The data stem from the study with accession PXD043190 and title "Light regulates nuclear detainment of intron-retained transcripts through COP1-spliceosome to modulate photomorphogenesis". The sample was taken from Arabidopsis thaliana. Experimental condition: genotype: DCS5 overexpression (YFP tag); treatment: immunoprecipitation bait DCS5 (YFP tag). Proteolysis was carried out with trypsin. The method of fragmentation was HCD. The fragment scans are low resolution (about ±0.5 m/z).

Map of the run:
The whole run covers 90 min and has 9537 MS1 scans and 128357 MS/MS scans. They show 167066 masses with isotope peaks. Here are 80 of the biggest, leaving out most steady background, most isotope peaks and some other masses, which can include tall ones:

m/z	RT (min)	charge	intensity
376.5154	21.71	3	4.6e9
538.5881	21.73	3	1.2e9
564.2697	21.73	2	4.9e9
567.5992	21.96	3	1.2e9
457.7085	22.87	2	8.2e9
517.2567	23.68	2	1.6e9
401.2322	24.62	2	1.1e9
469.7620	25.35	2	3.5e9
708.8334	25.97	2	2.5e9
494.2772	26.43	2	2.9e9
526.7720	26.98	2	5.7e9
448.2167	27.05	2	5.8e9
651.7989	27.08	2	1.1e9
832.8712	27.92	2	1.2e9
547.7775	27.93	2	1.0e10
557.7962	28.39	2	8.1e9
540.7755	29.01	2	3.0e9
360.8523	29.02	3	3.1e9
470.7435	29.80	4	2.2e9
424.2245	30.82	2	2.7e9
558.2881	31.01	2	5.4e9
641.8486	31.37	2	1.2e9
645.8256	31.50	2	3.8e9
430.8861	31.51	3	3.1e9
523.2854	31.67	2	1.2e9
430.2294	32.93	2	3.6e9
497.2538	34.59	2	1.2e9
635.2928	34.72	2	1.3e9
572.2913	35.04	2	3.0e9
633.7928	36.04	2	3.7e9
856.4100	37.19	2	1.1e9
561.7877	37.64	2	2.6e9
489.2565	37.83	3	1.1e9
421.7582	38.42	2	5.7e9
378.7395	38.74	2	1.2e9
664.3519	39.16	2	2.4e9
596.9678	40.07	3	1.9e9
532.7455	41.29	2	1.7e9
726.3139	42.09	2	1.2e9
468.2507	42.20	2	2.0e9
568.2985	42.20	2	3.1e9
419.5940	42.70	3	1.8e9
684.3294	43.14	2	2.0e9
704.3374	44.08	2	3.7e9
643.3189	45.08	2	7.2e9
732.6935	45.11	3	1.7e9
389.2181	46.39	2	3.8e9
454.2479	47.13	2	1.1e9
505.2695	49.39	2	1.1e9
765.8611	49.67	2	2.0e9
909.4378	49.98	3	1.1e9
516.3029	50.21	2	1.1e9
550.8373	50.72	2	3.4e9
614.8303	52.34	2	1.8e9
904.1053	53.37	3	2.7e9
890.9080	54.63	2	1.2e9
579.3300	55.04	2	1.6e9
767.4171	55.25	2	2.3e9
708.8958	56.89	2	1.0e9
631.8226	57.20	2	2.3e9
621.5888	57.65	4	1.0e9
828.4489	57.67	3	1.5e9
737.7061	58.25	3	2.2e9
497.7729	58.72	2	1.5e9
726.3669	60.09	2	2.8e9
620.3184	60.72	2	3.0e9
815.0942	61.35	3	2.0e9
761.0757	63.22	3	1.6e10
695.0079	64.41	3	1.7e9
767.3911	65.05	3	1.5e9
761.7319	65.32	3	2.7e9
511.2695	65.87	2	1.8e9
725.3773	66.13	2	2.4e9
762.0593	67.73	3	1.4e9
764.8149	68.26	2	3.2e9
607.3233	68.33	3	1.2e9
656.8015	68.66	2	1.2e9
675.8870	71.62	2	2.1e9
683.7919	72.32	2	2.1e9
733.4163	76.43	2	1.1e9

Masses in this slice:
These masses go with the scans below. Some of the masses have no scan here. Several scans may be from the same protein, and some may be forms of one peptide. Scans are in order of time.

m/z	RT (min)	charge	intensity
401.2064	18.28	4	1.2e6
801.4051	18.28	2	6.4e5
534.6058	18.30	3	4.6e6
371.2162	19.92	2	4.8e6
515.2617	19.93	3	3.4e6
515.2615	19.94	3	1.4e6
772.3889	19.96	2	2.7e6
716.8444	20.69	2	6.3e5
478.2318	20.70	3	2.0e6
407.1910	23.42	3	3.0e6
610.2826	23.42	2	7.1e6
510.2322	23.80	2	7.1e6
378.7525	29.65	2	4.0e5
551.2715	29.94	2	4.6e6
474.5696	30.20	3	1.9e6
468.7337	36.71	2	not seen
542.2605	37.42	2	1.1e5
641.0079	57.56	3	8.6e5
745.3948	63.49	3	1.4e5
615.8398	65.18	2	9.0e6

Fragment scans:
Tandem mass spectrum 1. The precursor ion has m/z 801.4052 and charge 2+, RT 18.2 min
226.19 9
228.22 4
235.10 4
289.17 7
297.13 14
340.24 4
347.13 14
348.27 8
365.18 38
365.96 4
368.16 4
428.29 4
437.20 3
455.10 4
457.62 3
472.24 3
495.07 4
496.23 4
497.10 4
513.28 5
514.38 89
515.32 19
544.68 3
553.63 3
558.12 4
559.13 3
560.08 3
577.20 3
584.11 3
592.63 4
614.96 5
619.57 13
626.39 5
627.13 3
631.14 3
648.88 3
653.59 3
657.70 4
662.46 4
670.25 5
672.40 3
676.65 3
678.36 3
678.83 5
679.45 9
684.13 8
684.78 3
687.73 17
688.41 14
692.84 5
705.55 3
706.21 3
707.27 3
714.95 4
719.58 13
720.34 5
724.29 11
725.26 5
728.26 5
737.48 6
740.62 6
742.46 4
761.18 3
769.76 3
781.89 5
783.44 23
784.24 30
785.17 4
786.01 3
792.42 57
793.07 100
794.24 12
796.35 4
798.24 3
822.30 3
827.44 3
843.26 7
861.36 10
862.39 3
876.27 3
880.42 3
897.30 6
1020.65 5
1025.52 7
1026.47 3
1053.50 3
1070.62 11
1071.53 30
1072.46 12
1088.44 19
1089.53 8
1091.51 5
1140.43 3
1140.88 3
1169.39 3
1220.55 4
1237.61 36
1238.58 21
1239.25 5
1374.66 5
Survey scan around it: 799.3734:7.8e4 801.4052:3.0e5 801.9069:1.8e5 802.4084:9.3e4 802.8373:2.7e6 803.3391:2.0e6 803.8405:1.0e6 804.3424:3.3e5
Likeliest peptide: QVHPDKNPGDPQAAK
Estimated confidence: almost certain
Alternatives: none
Interpreted peaks: b2 228.22, y3 289.17, b3-H2O 347.13, b3 365.18, y10(2+) 513.28, y5 514.38, y5 M+1 515.32, b5 577.20, y12(2+) 619.57, y13(2+) 687.73, b6-NH3 688.41, y8 783.44, precursor-H2O(2+) 792.42, y9-NH3 880.42, y10 1025.52, y10 M+1 1026.47, b10-H2O 1070.62, b10-NH3 1071.53, b10-NH3 M+1 1072.46, b10 1088.44, b10 M+1 1089.53, y12-NH3 1220.55, y12 1237.61, y12 M+1 1238.58, y13 1374.66

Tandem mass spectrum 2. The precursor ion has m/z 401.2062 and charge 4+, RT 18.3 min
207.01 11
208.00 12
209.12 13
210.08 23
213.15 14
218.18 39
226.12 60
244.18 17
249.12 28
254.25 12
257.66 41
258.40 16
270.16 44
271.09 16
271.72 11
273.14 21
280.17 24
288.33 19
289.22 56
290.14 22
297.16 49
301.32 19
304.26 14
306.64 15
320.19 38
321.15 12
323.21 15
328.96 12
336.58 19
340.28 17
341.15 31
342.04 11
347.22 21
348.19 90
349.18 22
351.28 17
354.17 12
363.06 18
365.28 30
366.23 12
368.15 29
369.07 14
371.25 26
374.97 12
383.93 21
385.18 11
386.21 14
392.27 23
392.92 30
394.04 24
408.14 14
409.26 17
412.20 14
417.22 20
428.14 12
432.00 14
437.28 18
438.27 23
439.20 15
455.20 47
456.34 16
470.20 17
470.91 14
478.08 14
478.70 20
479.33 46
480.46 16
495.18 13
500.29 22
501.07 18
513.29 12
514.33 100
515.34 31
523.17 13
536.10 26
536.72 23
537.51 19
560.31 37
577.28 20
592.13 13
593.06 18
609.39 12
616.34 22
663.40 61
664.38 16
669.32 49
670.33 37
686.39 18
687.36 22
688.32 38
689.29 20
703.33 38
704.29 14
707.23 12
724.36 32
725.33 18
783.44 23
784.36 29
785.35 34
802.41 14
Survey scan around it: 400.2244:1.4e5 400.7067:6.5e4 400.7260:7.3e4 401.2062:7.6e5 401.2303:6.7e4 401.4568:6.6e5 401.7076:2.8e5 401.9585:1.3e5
The same neutral mass as scan 1, at another charge and at about the same time. Shared peaks include scan 1's b3, b5, y3, y5, y8 and y10(2+).
Likeliest peptide: QVHPDKNPGDPQAAK
Estimated confidence: almost certain
Alternatives: none
Interpreted peaks: y2 218.18, y3 289.22, b3 365.28, y8(2+) 392.27, y4 417.22, y10(2+) 513.29, y5 514.33, y5 M+1 515.34, b5 577.28, y7 686.39, y13(2+) or b6-NH3 688.32, y8 783.44

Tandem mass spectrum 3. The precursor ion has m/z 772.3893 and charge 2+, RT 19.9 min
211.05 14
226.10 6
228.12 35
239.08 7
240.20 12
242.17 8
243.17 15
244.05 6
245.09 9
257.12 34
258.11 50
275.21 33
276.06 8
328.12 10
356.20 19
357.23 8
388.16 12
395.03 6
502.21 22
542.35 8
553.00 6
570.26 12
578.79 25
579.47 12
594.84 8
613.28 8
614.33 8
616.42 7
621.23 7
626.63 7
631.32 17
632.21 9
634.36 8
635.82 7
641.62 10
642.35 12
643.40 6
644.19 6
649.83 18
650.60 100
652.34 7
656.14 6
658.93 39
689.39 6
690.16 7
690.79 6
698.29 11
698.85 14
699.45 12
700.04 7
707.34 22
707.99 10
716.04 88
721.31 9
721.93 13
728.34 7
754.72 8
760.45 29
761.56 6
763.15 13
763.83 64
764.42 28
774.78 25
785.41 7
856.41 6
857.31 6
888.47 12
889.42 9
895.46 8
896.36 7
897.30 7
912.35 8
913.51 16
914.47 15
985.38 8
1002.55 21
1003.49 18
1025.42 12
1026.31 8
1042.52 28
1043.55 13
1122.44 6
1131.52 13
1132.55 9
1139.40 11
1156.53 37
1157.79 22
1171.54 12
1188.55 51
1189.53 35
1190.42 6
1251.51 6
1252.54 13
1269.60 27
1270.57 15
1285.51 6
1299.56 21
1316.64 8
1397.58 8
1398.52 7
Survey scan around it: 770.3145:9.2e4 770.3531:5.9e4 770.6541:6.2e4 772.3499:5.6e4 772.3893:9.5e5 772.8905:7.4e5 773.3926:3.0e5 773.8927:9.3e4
Likeliest peptide: LNQGENKEENIQK
Estimated confidence: almost certain
Alternatives: none
Interpreted peaks: b2-NH3 211.05, b2 228.12, y2-H2O 257.12, y2-NH3 258.11, y2 275.21, a3 328.12, b3 356.20, y3 388.16, y4 502.21, b5 542.35, b10(2+) 578.79, y10(2+) 594.84, y5-H2O 613.28, y5-NH3 614.33, y5 631.32, y5 M+1 632.21, y11(2+) 658.93, b12(2+) 699.45, y12(2+) 716.04, y6 760.45, y6 M+1 761.56, y7 888.47, y7 M+1 889.42, b8-H2O 895.46, b8 913.51, y8 1002.55, b9-NH3 1025.42, b9-NH3 M+1 1026.31, b9 1042.52, b9 M+1 1043.55, y9 1131.52, y9 M+1 1132.55, b10 1156.53, y10-NH3 1171.54, y10 1188.55, y10 M+1 1189.53, b11-H2O 1251.51, b11-NH3 1252.54, b11 1269.60, b11 M+1 1270.57, y11 1316.64, b12 1397.58, b12 M+1 1398.52

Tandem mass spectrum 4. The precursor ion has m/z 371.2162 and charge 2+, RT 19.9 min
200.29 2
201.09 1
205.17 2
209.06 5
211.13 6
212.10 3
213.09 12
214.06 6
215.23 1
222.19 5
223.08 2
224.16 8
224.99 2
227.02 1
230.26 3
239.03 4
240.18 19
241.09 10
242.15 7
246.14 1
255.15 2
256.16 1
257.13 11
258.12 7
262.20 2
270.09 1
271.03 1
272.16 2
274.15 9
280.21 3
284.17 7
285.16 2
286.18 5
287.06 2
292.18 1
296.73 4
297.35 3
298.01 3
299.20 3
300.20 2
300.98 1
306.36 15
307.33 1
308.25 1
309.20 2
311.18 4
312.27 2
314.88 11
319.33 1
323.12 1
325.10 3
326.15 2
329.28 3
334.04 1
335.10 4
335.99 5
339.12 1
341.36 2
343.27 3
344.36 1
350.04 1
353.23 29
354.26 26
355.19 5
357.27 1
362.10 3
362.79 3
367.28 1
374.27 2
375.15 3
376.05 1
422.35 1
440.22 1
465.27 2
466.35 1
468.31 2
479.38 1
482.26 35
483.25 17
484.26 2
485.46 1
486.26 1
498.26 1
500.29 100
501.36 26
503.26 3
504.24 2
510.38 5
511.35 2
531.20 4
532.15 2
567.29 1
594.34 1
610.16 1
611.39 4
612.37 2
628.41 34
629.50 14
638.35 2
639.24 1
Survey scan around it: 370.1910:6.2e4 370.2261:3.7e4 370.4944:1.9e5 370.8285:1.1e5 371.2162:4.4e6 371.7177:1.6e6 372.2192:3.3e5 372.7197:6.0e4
Likeliest peptide: not identified

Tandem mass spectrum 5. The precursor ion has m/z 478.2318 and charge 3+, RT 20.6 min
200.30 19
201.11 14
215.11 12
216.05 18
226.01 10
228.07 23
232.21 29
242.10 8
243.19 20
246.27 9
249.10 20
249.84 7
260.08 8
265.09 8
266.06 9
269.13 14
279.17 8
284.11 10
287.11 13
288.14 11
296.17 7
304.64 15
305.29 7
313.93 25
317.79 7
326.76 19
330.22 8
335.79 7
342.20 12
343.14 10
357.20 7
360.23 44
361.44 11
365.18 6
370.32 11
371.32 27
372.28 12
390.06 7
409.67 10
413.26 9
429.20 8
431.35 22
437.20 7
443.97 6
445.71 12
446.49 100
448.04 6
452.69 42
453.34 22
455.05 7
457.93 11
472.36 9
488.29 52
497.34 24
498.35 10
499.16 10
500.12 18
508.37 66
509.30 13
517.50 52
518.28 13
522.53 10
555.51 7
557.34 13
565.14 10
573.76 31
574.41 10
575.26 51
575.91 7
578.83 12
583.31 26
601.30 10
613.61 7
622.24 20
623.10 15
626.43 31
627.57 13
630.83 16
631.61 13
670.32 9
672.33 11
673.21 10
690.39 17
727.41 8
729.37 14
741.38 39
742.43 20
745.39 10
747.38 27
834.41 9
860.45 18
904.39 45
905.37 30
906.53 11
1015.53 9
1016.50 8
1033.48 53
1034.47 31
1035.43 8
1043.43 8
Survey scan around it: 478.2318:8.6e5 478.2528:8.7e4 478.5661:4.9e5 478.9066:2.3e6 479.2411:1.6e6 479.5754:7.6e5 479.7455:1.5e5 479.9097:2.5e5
Likeliest peptide: ATNIEYDEHKGR
Estimated confidence: almost certain
Alternatives: none
Interpreted peaks: y2-NH3 215.11, y2 232.21, b3-H2O 269.13, b3 287.11, y3-H2O 342.20, y3 360.23, y6(2+) 371.32, y7(2+) 452.69, precursor-H2O(3+) 472.36, y4 497.34, y4 M+1 498.35, y8(2+) 517.50, y9(2+) 573.76, b10(2+) 601.30, y5 626.43, y5 M+1 627.57, y10(2+) 630.83, y6 741.38, y6 M+1 742.43, y7 904.39, y7 M+1 905.37, y8 1033.48, y8 M+1 1034.47

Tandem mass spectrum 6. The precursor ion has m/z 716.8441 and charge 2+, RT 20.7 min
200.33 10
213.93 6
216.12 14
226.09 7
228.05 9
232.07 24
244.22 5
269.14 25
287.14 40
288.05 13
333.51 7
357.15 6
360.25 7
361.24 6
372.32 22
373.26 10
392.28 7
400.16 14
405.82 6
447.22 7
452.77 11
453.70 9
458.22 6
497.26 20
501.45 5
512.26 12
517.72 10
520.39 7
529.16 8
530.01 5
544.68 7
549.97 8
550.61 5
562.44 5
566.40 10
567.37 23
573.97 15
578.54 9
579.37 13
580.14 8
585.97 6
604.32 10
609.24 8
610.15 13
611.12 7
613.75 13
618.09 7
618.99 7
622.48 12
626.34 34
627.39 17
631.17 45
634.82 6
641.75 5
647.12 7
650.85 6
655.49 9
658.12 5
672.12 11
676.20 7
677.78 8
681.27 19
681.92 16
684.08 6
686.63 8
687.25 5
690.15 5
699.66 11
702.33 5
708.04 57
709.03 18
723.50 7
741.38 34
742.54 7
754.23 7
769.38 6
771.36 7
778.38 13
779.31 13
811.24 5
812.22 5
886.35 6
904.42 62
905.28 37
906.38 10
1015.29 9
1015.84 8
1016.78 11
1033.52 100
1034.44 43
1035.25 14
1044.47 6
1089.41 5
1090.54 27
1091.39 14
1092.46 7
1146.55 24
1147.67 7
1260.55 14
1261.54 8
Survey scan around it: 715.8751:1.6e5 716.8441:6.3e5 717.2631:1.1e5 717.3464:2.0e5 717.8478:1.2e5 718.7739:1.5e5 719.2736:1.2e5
Same neutral mass as scan 5, in a different charge state and at about the same time. Recurring here: scan 5's y4, y5, y6, y7, y7(2+), y8, y9(2+) and y10(2+).
Likeliest peptide: ATNIEYDEHKGR
Estimated confidence: almost certain
Alternatives: none
Interpreted peaks: y2 232.07, b3-H2O 269.14, b3 287.14, y3 360.25, b4 400.16, y7(2+) 452.77, y4 497.26, b5-NH3 512.26, b5 529.16, y9(2+) 573.97, y5-NH3 609.24, y5 626.34, y5 M+1 627.39, y10(2+) 631.17, y11(2+) 681.27, precursor-H2O(2+) 708.04, y6 741.38, y6 M+1 742.54, y7-H2O 886.35, y7 904.42, y7 M+1 905.28, y8 1033.52, y8 M+1 1034.44, y9 1146.55, y9 M+1 1147.67, y10 1260.55, y10 M+1 1261.54

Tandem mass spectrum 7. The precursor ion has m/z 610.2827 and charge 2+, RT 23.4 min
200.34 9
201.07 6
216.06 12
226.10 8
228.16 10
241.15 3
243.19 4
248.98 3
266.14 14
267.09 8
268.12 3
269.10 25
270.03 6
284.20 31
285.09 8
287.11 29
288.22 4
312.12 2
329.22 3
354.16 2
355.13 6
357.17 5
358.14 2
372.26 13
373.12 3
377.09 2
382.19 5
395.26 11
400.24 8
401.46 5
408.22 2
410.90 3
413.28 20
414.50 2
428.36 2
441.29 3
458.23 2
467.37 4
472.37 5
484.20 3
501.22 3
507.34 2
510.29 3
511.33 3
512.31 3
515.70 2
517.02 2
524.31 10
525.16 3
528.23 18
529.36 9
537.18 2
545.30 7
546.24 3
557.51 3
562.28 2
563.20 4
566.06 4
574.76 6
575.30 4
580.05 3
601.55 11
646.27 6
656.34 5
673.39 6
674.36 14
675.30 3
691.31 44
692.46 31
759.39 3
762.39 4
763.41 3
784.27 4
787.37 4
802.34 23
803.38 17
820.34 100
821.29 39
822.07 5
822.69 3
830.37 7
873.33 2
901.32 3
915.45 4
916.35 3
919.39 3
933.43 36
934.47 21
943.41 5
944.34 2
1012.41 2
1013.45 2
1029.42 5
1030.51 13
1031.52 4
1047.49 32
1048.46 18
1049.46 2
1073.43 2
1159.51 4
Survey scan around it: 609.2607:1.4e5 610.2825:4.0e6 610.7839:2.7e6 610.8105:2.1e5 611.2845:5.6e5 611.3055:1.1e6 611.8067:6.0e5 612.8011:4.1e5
Against scan 5, the neutral mass is about 213.12 Da lighter. Shared peaks include that scan's b3. Shifted by that mass: scan 5's y4 to 284.20 (y2 here), y5 to 413.28 (y3 here), y6 to 528.23 (y4 here), y7 to 691.31 (y5 here), y8 to 820.34 (y6 here).
Likeliest peptide: ATNIEYDEHK
Estimated confidence: almost certain
Alternatives: none
Interpreted peaks: y2-H2O 266.14, b3-H2O 269.10, y2 284.20, b3 287.11, a4 372.26, b4-H2O 382.19, y3-H2O 395.26, b4 400.24, y3 413.28, y4-H2O 510.29, b5-NH3 512.31, y8(2+) 524.31, y4 528.23, precursor-H2O(2+) 601.55, y5-H2O 673.39, b6-H2O 674.36, y5 691.31, y6-H2O 802.34, y6 820.34, y6 M+1 821.29, y7-H2O 915.45, b8-NH3 919.39, y7 933.43, y7 M+1 934.47, y8-NH3 1030.51, y8-NH3 M+1 1031.52, y8 1047.49, y8 M+1 1048.46, b9 1073.43

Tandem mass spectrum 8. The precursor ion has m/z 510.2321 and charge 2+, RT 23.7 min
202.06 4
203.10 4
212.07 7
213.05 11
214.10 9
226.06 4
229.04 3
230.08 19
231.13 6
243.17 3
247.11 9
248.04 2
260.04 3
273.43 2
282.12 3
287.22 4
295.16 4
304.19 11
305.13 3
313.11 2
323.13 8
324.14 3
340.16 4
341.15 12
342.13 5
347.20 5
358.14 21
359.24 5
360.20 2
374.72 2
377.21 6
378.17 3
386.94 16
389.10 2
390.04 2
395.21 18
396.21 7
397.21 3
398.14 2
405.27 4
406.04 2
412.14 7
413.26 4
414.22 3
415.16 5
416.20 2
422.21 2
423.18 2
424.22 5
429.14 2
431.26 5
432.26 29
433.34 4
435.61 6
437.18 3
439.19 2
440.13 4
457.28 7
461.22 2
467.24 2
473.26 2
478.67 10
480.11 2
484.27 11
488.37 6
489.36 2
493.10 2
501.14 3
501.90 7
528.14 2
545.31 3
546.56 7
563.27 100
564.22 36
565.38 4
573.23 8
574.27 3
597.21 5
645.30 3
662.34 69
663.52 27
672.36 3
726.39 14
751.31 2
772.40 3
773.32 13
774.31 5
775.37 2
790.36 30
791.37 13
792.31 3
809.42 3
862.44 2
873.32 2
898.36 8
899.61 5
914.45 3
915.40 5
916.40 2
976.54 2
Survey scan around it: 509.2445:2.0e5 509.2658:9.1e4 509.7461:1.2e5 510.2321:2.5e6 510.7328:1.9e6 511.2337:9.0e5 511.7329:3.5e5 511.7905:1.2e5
Likeliest peptide: DNQVMQER
Estimated confidence: almost certain
Alternatives: none
Interpreted peaks: a2 202.06, b2-H2O 212.07, b2-NH3 213.05, b2 230.08, y2 304.19, b3-H2O 340.16, b3-NH3 341.15, b3 358.14, b3 M+1 359.24, y6-H2O(2+) 386.94, y3-NH3 415.16, y3-NH3 M+1 416.20, y3 432.26, y3 M+1 433.34, b4-H2O 439.19, b4 457.28, y4-H2O 545.31, y4 563.27, y4 M+1 564.22, y5-NH3 645.30, y5 662.34, y5 M+1 663.52, y6-H2O 772.40, y6-NH3 773.32, y6-NH3 M+1 774.31, y6 790.36, y6 M+1 791.37

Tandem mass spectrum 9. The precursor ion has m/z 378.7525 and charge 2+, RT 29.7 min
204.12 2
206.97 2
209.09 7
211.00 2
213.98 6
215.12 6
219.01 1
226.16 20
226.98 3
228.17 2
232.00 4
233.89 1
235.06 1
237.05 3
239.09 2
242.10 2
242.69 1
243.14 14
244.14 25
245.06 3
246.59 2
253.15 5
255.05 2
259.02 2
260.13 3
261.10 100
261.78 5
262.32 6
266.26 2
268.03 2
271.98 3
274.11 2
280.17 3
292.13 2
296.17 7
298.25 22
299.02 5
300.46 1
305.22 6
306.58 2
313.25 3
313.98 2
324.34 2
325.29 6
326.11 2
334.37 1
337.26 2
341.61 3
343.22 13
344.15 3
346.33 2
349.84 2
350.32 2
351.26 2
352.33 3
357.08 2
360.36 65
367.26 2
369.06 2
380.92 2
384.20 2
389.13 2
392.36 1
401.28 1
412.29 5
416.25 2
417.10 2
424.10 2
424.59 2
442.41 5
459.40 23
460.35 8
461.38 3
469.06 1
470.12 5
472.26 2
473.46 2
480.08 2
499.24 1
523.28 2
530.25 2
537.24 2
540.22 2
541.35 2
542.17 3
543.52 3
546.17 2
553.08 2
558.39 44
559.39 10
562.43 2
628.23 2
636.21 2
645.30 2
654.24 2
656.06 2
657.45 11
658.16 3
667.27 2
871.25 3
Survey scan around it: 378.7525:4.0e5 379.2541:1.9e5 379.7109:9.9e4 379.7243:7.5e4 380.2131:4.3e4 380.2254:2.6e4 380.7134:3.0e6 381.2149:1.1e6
Likeliest peptide: VVVVVNK
Estimated confidence: almost certain
Alternatives: none
Interpreted peaks: y2-H2O 243.14, y2-NH3 244.14, y2 261.10, b3 298.25, y3-NH3 343.22, y3 360.36, y4 459.40, y4 M+1 460.35, y5-NH3 541.35, y5 558.39, y5 M+1 559.39, y6 657.45

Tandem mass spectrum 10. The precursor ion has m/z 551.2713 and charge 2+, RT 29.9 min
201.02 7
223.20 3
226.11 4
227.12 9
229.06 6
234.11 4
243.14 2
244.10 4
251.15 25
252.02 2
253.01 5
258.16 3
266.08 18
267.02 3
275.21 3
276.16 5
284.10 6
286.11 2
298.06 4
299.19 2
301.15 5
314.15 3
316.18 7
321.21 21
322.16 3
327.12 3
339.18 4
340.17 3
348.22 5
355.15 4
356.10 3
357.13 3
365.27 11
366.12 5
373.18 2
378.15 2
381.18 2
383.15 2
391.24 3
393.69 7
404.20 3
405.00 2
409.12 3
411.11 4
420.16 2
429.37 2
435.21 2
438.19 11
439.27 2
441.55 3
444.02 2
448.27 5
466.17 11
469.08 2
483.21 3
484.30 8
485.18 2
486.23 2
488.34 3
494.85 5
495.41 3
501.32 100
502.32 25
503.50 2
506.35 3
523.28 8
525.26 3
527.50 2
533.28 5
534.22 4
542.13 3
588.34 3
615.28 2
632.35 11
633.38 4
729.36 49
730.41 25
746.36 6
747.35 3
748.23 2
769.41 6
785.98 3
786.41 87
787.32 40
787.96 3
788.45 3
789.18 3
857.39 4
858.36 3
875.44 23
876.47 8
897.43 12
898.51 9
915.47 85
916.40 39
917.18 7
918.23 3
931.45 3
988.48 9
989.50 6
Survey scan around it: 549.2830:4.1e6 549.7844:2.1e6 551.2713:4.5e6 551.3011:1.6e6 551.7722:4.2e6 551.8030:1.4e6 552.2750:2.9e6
Likeliest peptide: SVEGPMPQTR
Estimated confidence: almost certain
Alternatives: none
Interpreted peaks: y2-H2O 258.16, y2 276.16, b3 316.18, b4-H2O 355.15, y6(2+) 365.27, b4 373.18, y3 404.20, y4-NH3 484.30, y4-NH3 M+1 485.18, y4 501.32, y4 M+1 502.32, y5-NH3 615.28, y5 632.35, y5 M+1 633.38, y6 729.36, y6 M+1 730.41, y7-NH3 769.41, y7 786.41, y7 M+1 787.32, y8-H2O 897.43, y8-H2O M+1 898.51, y8 915.47, y8 M+1 916.40

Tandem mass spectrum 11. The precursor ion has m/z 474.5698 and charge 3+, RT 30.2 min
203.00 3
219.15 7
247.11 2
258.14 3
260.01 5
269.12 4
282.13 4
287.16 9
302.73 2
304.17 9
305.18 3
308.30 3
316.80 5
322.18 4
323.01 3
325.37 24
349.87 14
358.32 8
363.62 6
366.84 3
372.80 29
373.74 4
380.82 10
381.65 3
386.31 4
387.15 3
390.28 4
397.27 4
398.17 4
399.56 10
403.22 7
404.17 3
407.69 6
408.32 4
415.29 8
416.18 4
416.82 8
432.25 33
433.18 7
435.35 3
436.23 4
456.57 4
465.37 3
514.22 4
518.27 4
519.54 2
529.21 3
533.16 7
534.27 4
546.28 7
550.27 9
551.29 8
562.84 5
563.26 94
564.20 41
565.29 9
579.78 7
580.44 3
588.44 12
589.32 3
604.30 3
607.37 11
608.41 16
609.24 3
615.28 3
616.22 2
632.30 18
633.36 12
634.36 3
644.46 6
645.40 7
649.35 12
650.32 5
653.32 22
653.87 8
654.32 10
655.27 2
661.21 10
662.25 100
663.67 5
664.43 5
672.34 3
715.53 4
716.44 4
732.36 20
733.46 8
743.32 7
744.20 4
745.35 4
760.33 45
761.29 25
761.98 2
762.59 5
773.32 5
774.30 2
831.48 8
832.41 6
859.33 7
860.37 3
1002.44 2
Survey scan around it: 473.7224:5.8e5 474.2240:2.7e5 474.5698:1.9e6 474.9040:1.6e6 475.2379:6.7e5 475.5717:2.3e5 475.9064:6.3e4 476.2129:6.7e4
Against scan 8, the neutral mass is about 402.24 Da heavier. Shared peaks include scan 8's y2, y3 and y4. Shifted by that mass: scan 8's b2 to 632.30 (b5 here), b3 to 760.33 (b6 here).
Likeliest peptide: VFRDNQVMQER
Estimated confidence: almost certain
Alternatives: none
Interpreted peaks: a2 219.15, b2 247.11, y2-NH3 287.16, y2 304.17, b6(2+) 380.82, b3 403.22, y3 432.25, y3 M+1 433.18, b4 518.27, y4 563.26, y4 M+1 564.20, y9(2+) 588.44, b5 632.30, y5 or y10(2+) 662.25, b6 760.33, b6 M+1 761.29

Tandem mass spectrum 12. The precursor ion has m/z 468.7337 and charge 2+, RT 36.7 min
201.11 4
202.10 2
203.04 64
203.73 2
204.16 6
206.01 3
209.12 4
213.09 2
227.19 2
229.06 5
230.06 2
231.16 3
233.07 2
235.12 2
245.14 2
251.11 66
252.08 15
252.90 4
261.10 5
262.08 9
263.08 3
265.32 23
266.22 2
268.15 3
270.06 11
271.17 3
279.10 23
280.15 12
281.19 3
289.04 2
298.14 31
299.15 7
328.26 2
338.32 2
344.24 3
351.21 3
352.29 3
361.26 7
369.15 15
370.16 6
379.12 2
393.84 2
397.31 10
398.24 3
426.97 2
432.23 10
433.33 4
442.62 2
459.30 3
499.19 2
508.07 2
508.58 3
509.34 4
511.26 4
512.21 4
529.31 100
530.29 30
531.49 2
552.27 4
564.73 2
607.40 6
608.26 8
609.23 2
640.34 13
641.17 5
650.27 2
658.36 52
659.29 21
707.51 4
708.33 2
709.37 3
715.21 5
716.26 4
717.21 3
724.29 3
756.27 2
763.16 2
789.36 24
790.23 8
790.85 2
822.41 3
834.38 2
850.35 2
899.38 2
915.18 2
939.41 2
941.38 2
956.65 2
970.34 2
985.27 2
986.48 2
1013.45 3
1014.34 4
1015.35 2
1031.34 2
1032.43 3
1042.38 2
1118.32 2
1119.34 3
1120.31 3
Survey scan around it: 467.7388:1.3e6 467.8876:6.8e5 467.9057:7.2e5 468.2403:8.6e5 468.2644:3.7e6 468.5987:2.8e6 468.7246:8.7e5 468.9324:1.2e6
Likeliest peptide: FMEPAVSR
Estimated confidence: almost certain
Alternatives: none
Interpreted peaks: y2-NH3 245.14, a2 251.11, b2-H2O 261.10, y2 262.08, y5(2+) 265.32, b2 279.10, y3-NH3 344.24, y3 361.26, y4 432.23, y4 M+1 433.33, y5-H2O 511.26, y5 529.31, y5 M+1 530.29, y6-H2O 640.34, y6-H2O M+1 641.17, y6 658.36, y6 M+1 659.29, y7 789.36, y7 M+1 790.23

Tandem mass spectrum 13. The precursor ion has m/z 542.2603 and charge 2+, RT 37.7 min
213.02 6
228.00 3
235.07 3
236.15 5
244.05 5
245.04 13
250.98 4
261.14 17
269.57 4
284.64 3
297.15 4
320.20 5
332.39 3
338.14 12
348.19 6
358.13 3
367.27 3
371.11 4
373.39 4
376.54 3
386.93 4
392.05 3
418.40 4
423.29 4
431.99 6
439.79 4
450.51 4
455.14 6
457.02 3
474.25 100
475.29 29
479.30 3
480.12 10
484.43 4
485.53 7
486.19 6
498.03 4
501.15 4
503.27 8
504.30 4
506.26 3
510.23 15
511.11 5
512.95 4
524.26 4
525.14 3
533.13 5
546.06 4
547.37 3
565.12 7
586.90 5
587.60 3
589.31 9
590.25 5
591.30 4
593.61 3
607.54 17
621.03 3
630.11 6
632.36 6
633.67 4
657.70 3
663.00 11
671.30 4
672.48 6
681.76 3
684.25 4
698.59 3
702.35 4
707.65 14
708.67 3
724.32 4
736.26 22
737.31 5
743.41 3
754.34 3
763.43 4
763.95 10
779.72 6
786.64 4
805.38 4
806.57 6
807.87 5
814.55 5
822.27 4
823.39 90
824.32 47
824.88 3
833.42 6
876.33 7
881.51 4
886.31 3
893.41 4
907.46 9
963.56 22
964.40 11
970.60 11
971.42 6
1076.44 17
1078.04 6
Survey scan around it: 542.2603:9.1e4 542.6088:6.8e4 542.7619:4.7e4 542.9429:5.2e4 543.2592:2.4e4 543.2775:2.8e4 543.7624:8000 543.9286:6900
Likeliest peptide: LM[+15.9949]SFDPTTR
Estimated confidence: almost certain
Alternatives: none
Interpreted peaks: b2 261.14, a3 320.20, b3 348.19, y4 474.25, y4 M+1 475.29, y5 589.31, y6 736.26, y6 M+1 737.31, y7-H2O 805.38, y7 823.39, y7 M+1 824.32, y8 970.60, y8 M+1 971.42

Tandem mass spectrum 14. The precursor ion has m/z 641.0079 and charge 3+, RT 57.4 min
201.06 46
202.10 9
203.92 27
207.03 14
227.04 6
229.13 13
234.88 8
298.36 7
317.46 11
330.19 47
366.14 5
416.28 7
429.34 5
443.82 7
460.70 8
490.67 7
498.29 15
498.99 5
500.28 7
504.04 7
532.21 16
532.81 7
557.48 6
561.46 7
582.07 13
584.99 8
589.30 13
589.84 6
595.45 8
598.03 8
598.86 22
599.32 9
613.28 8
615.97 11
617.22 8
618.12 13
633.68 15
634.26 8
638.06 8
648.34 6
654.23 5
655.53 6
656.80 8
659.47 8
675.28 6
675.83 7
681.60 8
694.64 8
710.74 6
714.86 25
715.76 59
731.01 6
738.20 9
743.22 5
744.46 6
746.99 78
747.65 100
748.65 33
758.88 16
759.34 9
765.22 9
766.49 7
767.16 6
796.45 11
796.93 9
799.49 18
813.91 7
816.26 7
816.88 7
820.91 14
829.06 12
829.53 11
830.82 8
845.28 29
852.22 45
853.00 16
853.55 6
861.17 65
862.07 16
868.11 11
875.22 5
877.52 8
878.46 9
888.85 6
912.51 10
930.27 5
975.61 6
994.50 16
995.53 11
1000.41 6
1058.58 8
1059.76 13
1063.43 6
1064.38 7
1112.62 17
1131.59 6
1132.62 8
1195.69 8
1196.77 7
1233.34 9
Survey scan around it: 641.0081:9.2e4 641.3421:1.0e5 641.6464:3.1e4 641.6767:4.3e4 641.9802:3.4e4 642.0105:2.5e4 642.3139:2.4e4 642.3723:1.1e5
Likeliest peptide: TVEVPEAHM[+15.9949]GPVVELLGK
Estimated confidence: almost certain
Alternatives: none
Interpreted peaks: b2 201.06, y2 203.92, b3 330.19, b4 429.34, a5 or y14(3+) 498.29, y12(2+) 633.68, y14(2+) 746.99, y15(2+) 796.45, b8-H2O 845.28, y16(2+) 861.17, y10 1058.58, y11 1195.69, y11 M+1 1196.77

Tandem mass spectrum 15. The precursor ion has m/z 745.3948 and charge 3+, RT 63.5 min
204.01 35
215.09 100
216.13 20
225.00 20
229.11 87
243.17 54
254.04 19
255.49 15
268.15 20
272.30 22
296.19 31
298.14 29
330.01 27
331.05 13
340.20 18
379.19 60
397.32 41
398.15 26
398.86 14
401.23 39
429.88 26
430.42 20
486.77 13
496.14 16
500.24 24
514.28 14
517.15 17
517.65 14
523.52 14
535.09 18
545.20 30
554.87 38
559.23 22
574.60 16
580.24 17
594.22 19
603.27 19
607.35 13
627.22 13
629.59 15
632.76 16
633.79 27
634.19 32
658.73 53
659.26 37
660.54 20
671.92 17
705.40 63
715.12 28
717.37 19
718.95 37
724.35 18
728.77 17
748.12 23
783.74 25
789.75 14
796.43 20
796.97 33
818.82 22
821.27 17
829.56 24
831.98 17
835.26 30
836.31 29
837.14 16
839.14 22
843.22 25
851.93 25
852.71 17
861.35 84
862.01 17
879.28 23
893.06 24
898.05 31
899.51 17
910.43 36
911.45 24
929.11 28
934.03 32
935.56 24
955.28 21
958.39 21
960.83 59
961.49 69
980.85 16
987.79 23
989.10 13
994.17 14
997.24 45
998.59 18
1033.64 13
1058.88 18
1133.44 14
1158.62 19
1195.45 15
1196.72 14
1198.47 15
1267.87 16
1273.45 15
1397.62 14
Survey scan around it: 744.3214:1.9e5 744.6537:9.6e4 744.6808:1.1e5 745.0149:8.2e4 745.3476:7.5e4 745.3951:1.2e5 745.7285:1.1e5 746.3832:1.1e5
Against scan 14, the neutral mass is about 313.16 Da heavier. The peaks in common include that scan's y2, y15(2+) and y16(2+). Shifted by that mass: that scan's b2 to 514.28 (b5 here).
Likeliest peptide: EIATVEVPEAHM[+15.9949]GPVVELLGK
Estimated confidence: almost certain
Alternatives: none
Interpreted peaks: y2 204.01, a2 215.09, b2 243.17, b3-H2O 296.19, y7(2+) 379.19, b4-H2O 397.32, y4 430.42, b5 514.28, y5 559.23, y16(3+) 574.60, y12(2+) 634.19, b7-H2O 724.35, y15(2+) 796.43, y16(2+) 861.35, y17(2+) 910.43, y18(2+) 961.49

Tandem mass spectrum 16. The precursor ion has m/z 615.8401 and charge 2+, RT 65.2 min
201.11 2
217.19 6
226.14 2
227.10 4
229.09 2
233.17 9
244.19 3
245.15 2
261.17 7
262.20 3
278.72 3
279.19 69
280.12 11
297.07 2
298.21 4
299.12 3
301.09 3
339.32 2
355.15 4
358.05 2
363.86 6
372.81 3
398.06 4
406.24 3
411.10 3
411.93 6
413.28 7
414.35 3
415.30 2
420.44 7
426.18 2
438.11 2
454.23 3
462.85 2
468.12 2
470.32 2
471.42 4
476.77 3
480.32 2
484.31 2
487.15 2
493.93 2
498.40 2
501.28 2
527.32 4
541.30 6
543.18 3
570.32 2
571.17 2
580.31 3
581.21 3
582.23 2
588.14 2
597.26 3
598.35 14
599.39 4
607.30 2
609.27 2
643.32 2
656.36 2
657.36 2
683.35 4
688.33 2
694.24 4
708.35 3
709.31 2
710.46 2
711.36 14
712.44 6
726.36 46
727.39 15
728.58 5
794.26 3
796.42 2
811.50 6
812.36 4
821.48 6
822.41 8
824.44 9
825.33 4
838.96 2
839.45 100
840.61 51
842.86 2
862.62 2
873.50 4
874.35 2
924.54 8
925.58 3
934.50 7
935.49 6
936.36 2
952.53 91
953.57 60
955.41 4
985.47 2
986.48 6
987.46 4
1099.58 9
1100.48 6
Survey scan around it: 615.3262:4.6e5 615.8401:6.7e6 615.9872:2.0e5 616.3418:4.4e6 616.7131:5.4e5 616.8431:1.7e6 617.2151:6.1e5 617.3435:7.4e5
Likeliest peptide: KPAEDGQLIFL
Estimated confidence: almost certain
Alternatives: none
Interpreted peaks: b2 226.14, y2-H2O 261.17, y2 279.19, b4 426.18, b5 541.30, b6-H2O 580.31, b6 598.35, b6 M+1 599.39, b7-H2O 708.35, b7 726.36, b7 M+1 727.39, b8-H2O 821.48, b8-NH3 822.41, b8 839.45, b8 M+1 840.61, a9 924.54, b9 952.53, b9 M+1 953.57, b10 1099.58, b10 M+1 1100.48

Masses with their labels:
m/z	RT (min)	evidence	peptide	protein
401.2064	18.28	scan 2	QVHPDKNPGDPQAAK	hypothetical protein (A0A384LIF6)
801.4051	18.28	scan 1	QVHPDKNPGDPQAAK	hypothetical protein (A0A384LIF6)
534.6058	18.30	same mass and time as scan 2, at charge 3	QVHPDKNPGDPQAAK	hypothetical protein (A0A384LIF6)
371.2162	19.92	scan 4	unknown	-
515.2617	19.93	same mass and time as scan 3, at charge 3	LNQGENKEENIQK	hypothetical protein (A0A384LIF6)
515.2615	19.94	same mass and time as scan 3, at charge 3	LNQGENKEENIQK	hypothetical protein (A0A384LIF6)
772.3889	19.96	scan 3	LNQGENKEENIQK	hypothetical protein (A0A384LIF6)
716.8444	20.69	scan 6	ATNIEYDEHKGR	SVR3
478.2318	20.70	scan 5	ATNIEYDEHKGR	SVR3
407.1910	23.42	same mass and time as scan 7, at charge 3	ATNIEYDEHK	SVR3
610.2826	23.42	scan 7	ATNIEYDEHK	SVR3
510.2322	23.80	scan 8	DNQVMQER	SVR3
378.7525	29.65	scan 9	VVVVVNK	SVR3
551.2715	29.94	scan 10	SVEGPMPQTR	SVR3
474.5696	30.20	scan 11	VFRDNQVMQER	SVR3
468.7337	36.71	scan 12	FMEPAVSR	EMBRYO DEFECTIVE 3147 (Q8RU07)
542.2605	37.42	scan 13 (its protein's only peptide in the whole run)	LM[+15.9949]SFDPTTR	SSL5 (rests on one peptide)
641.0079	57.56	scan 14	TVEVPEAHM[+15.9949]GPVVELLGK	SVR3
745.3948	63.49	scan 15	EIATVEVPEAHM[+15.9949]GPVVELLGK	SVR3
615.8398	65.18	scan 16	KPAEDGQLIFL	GLYR2

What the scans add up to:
- Scans 1, 2 and 3: 2 peptides of hypothetical protein (At4g39150, A0A384LIF6). These scans cover residues 32-46 and 243-255 of its 345 residues.
- Scans 5, 6, 7, 8, 9, 10, 11, 14 and 15: 8 peptides of Putative elongation factor TypA-like SVR3, chloroplastic (SVR3, F4K410). These scans cover residues 108-118, 178-187, 200-206, 286-297 and 478-498 of its 675 residues.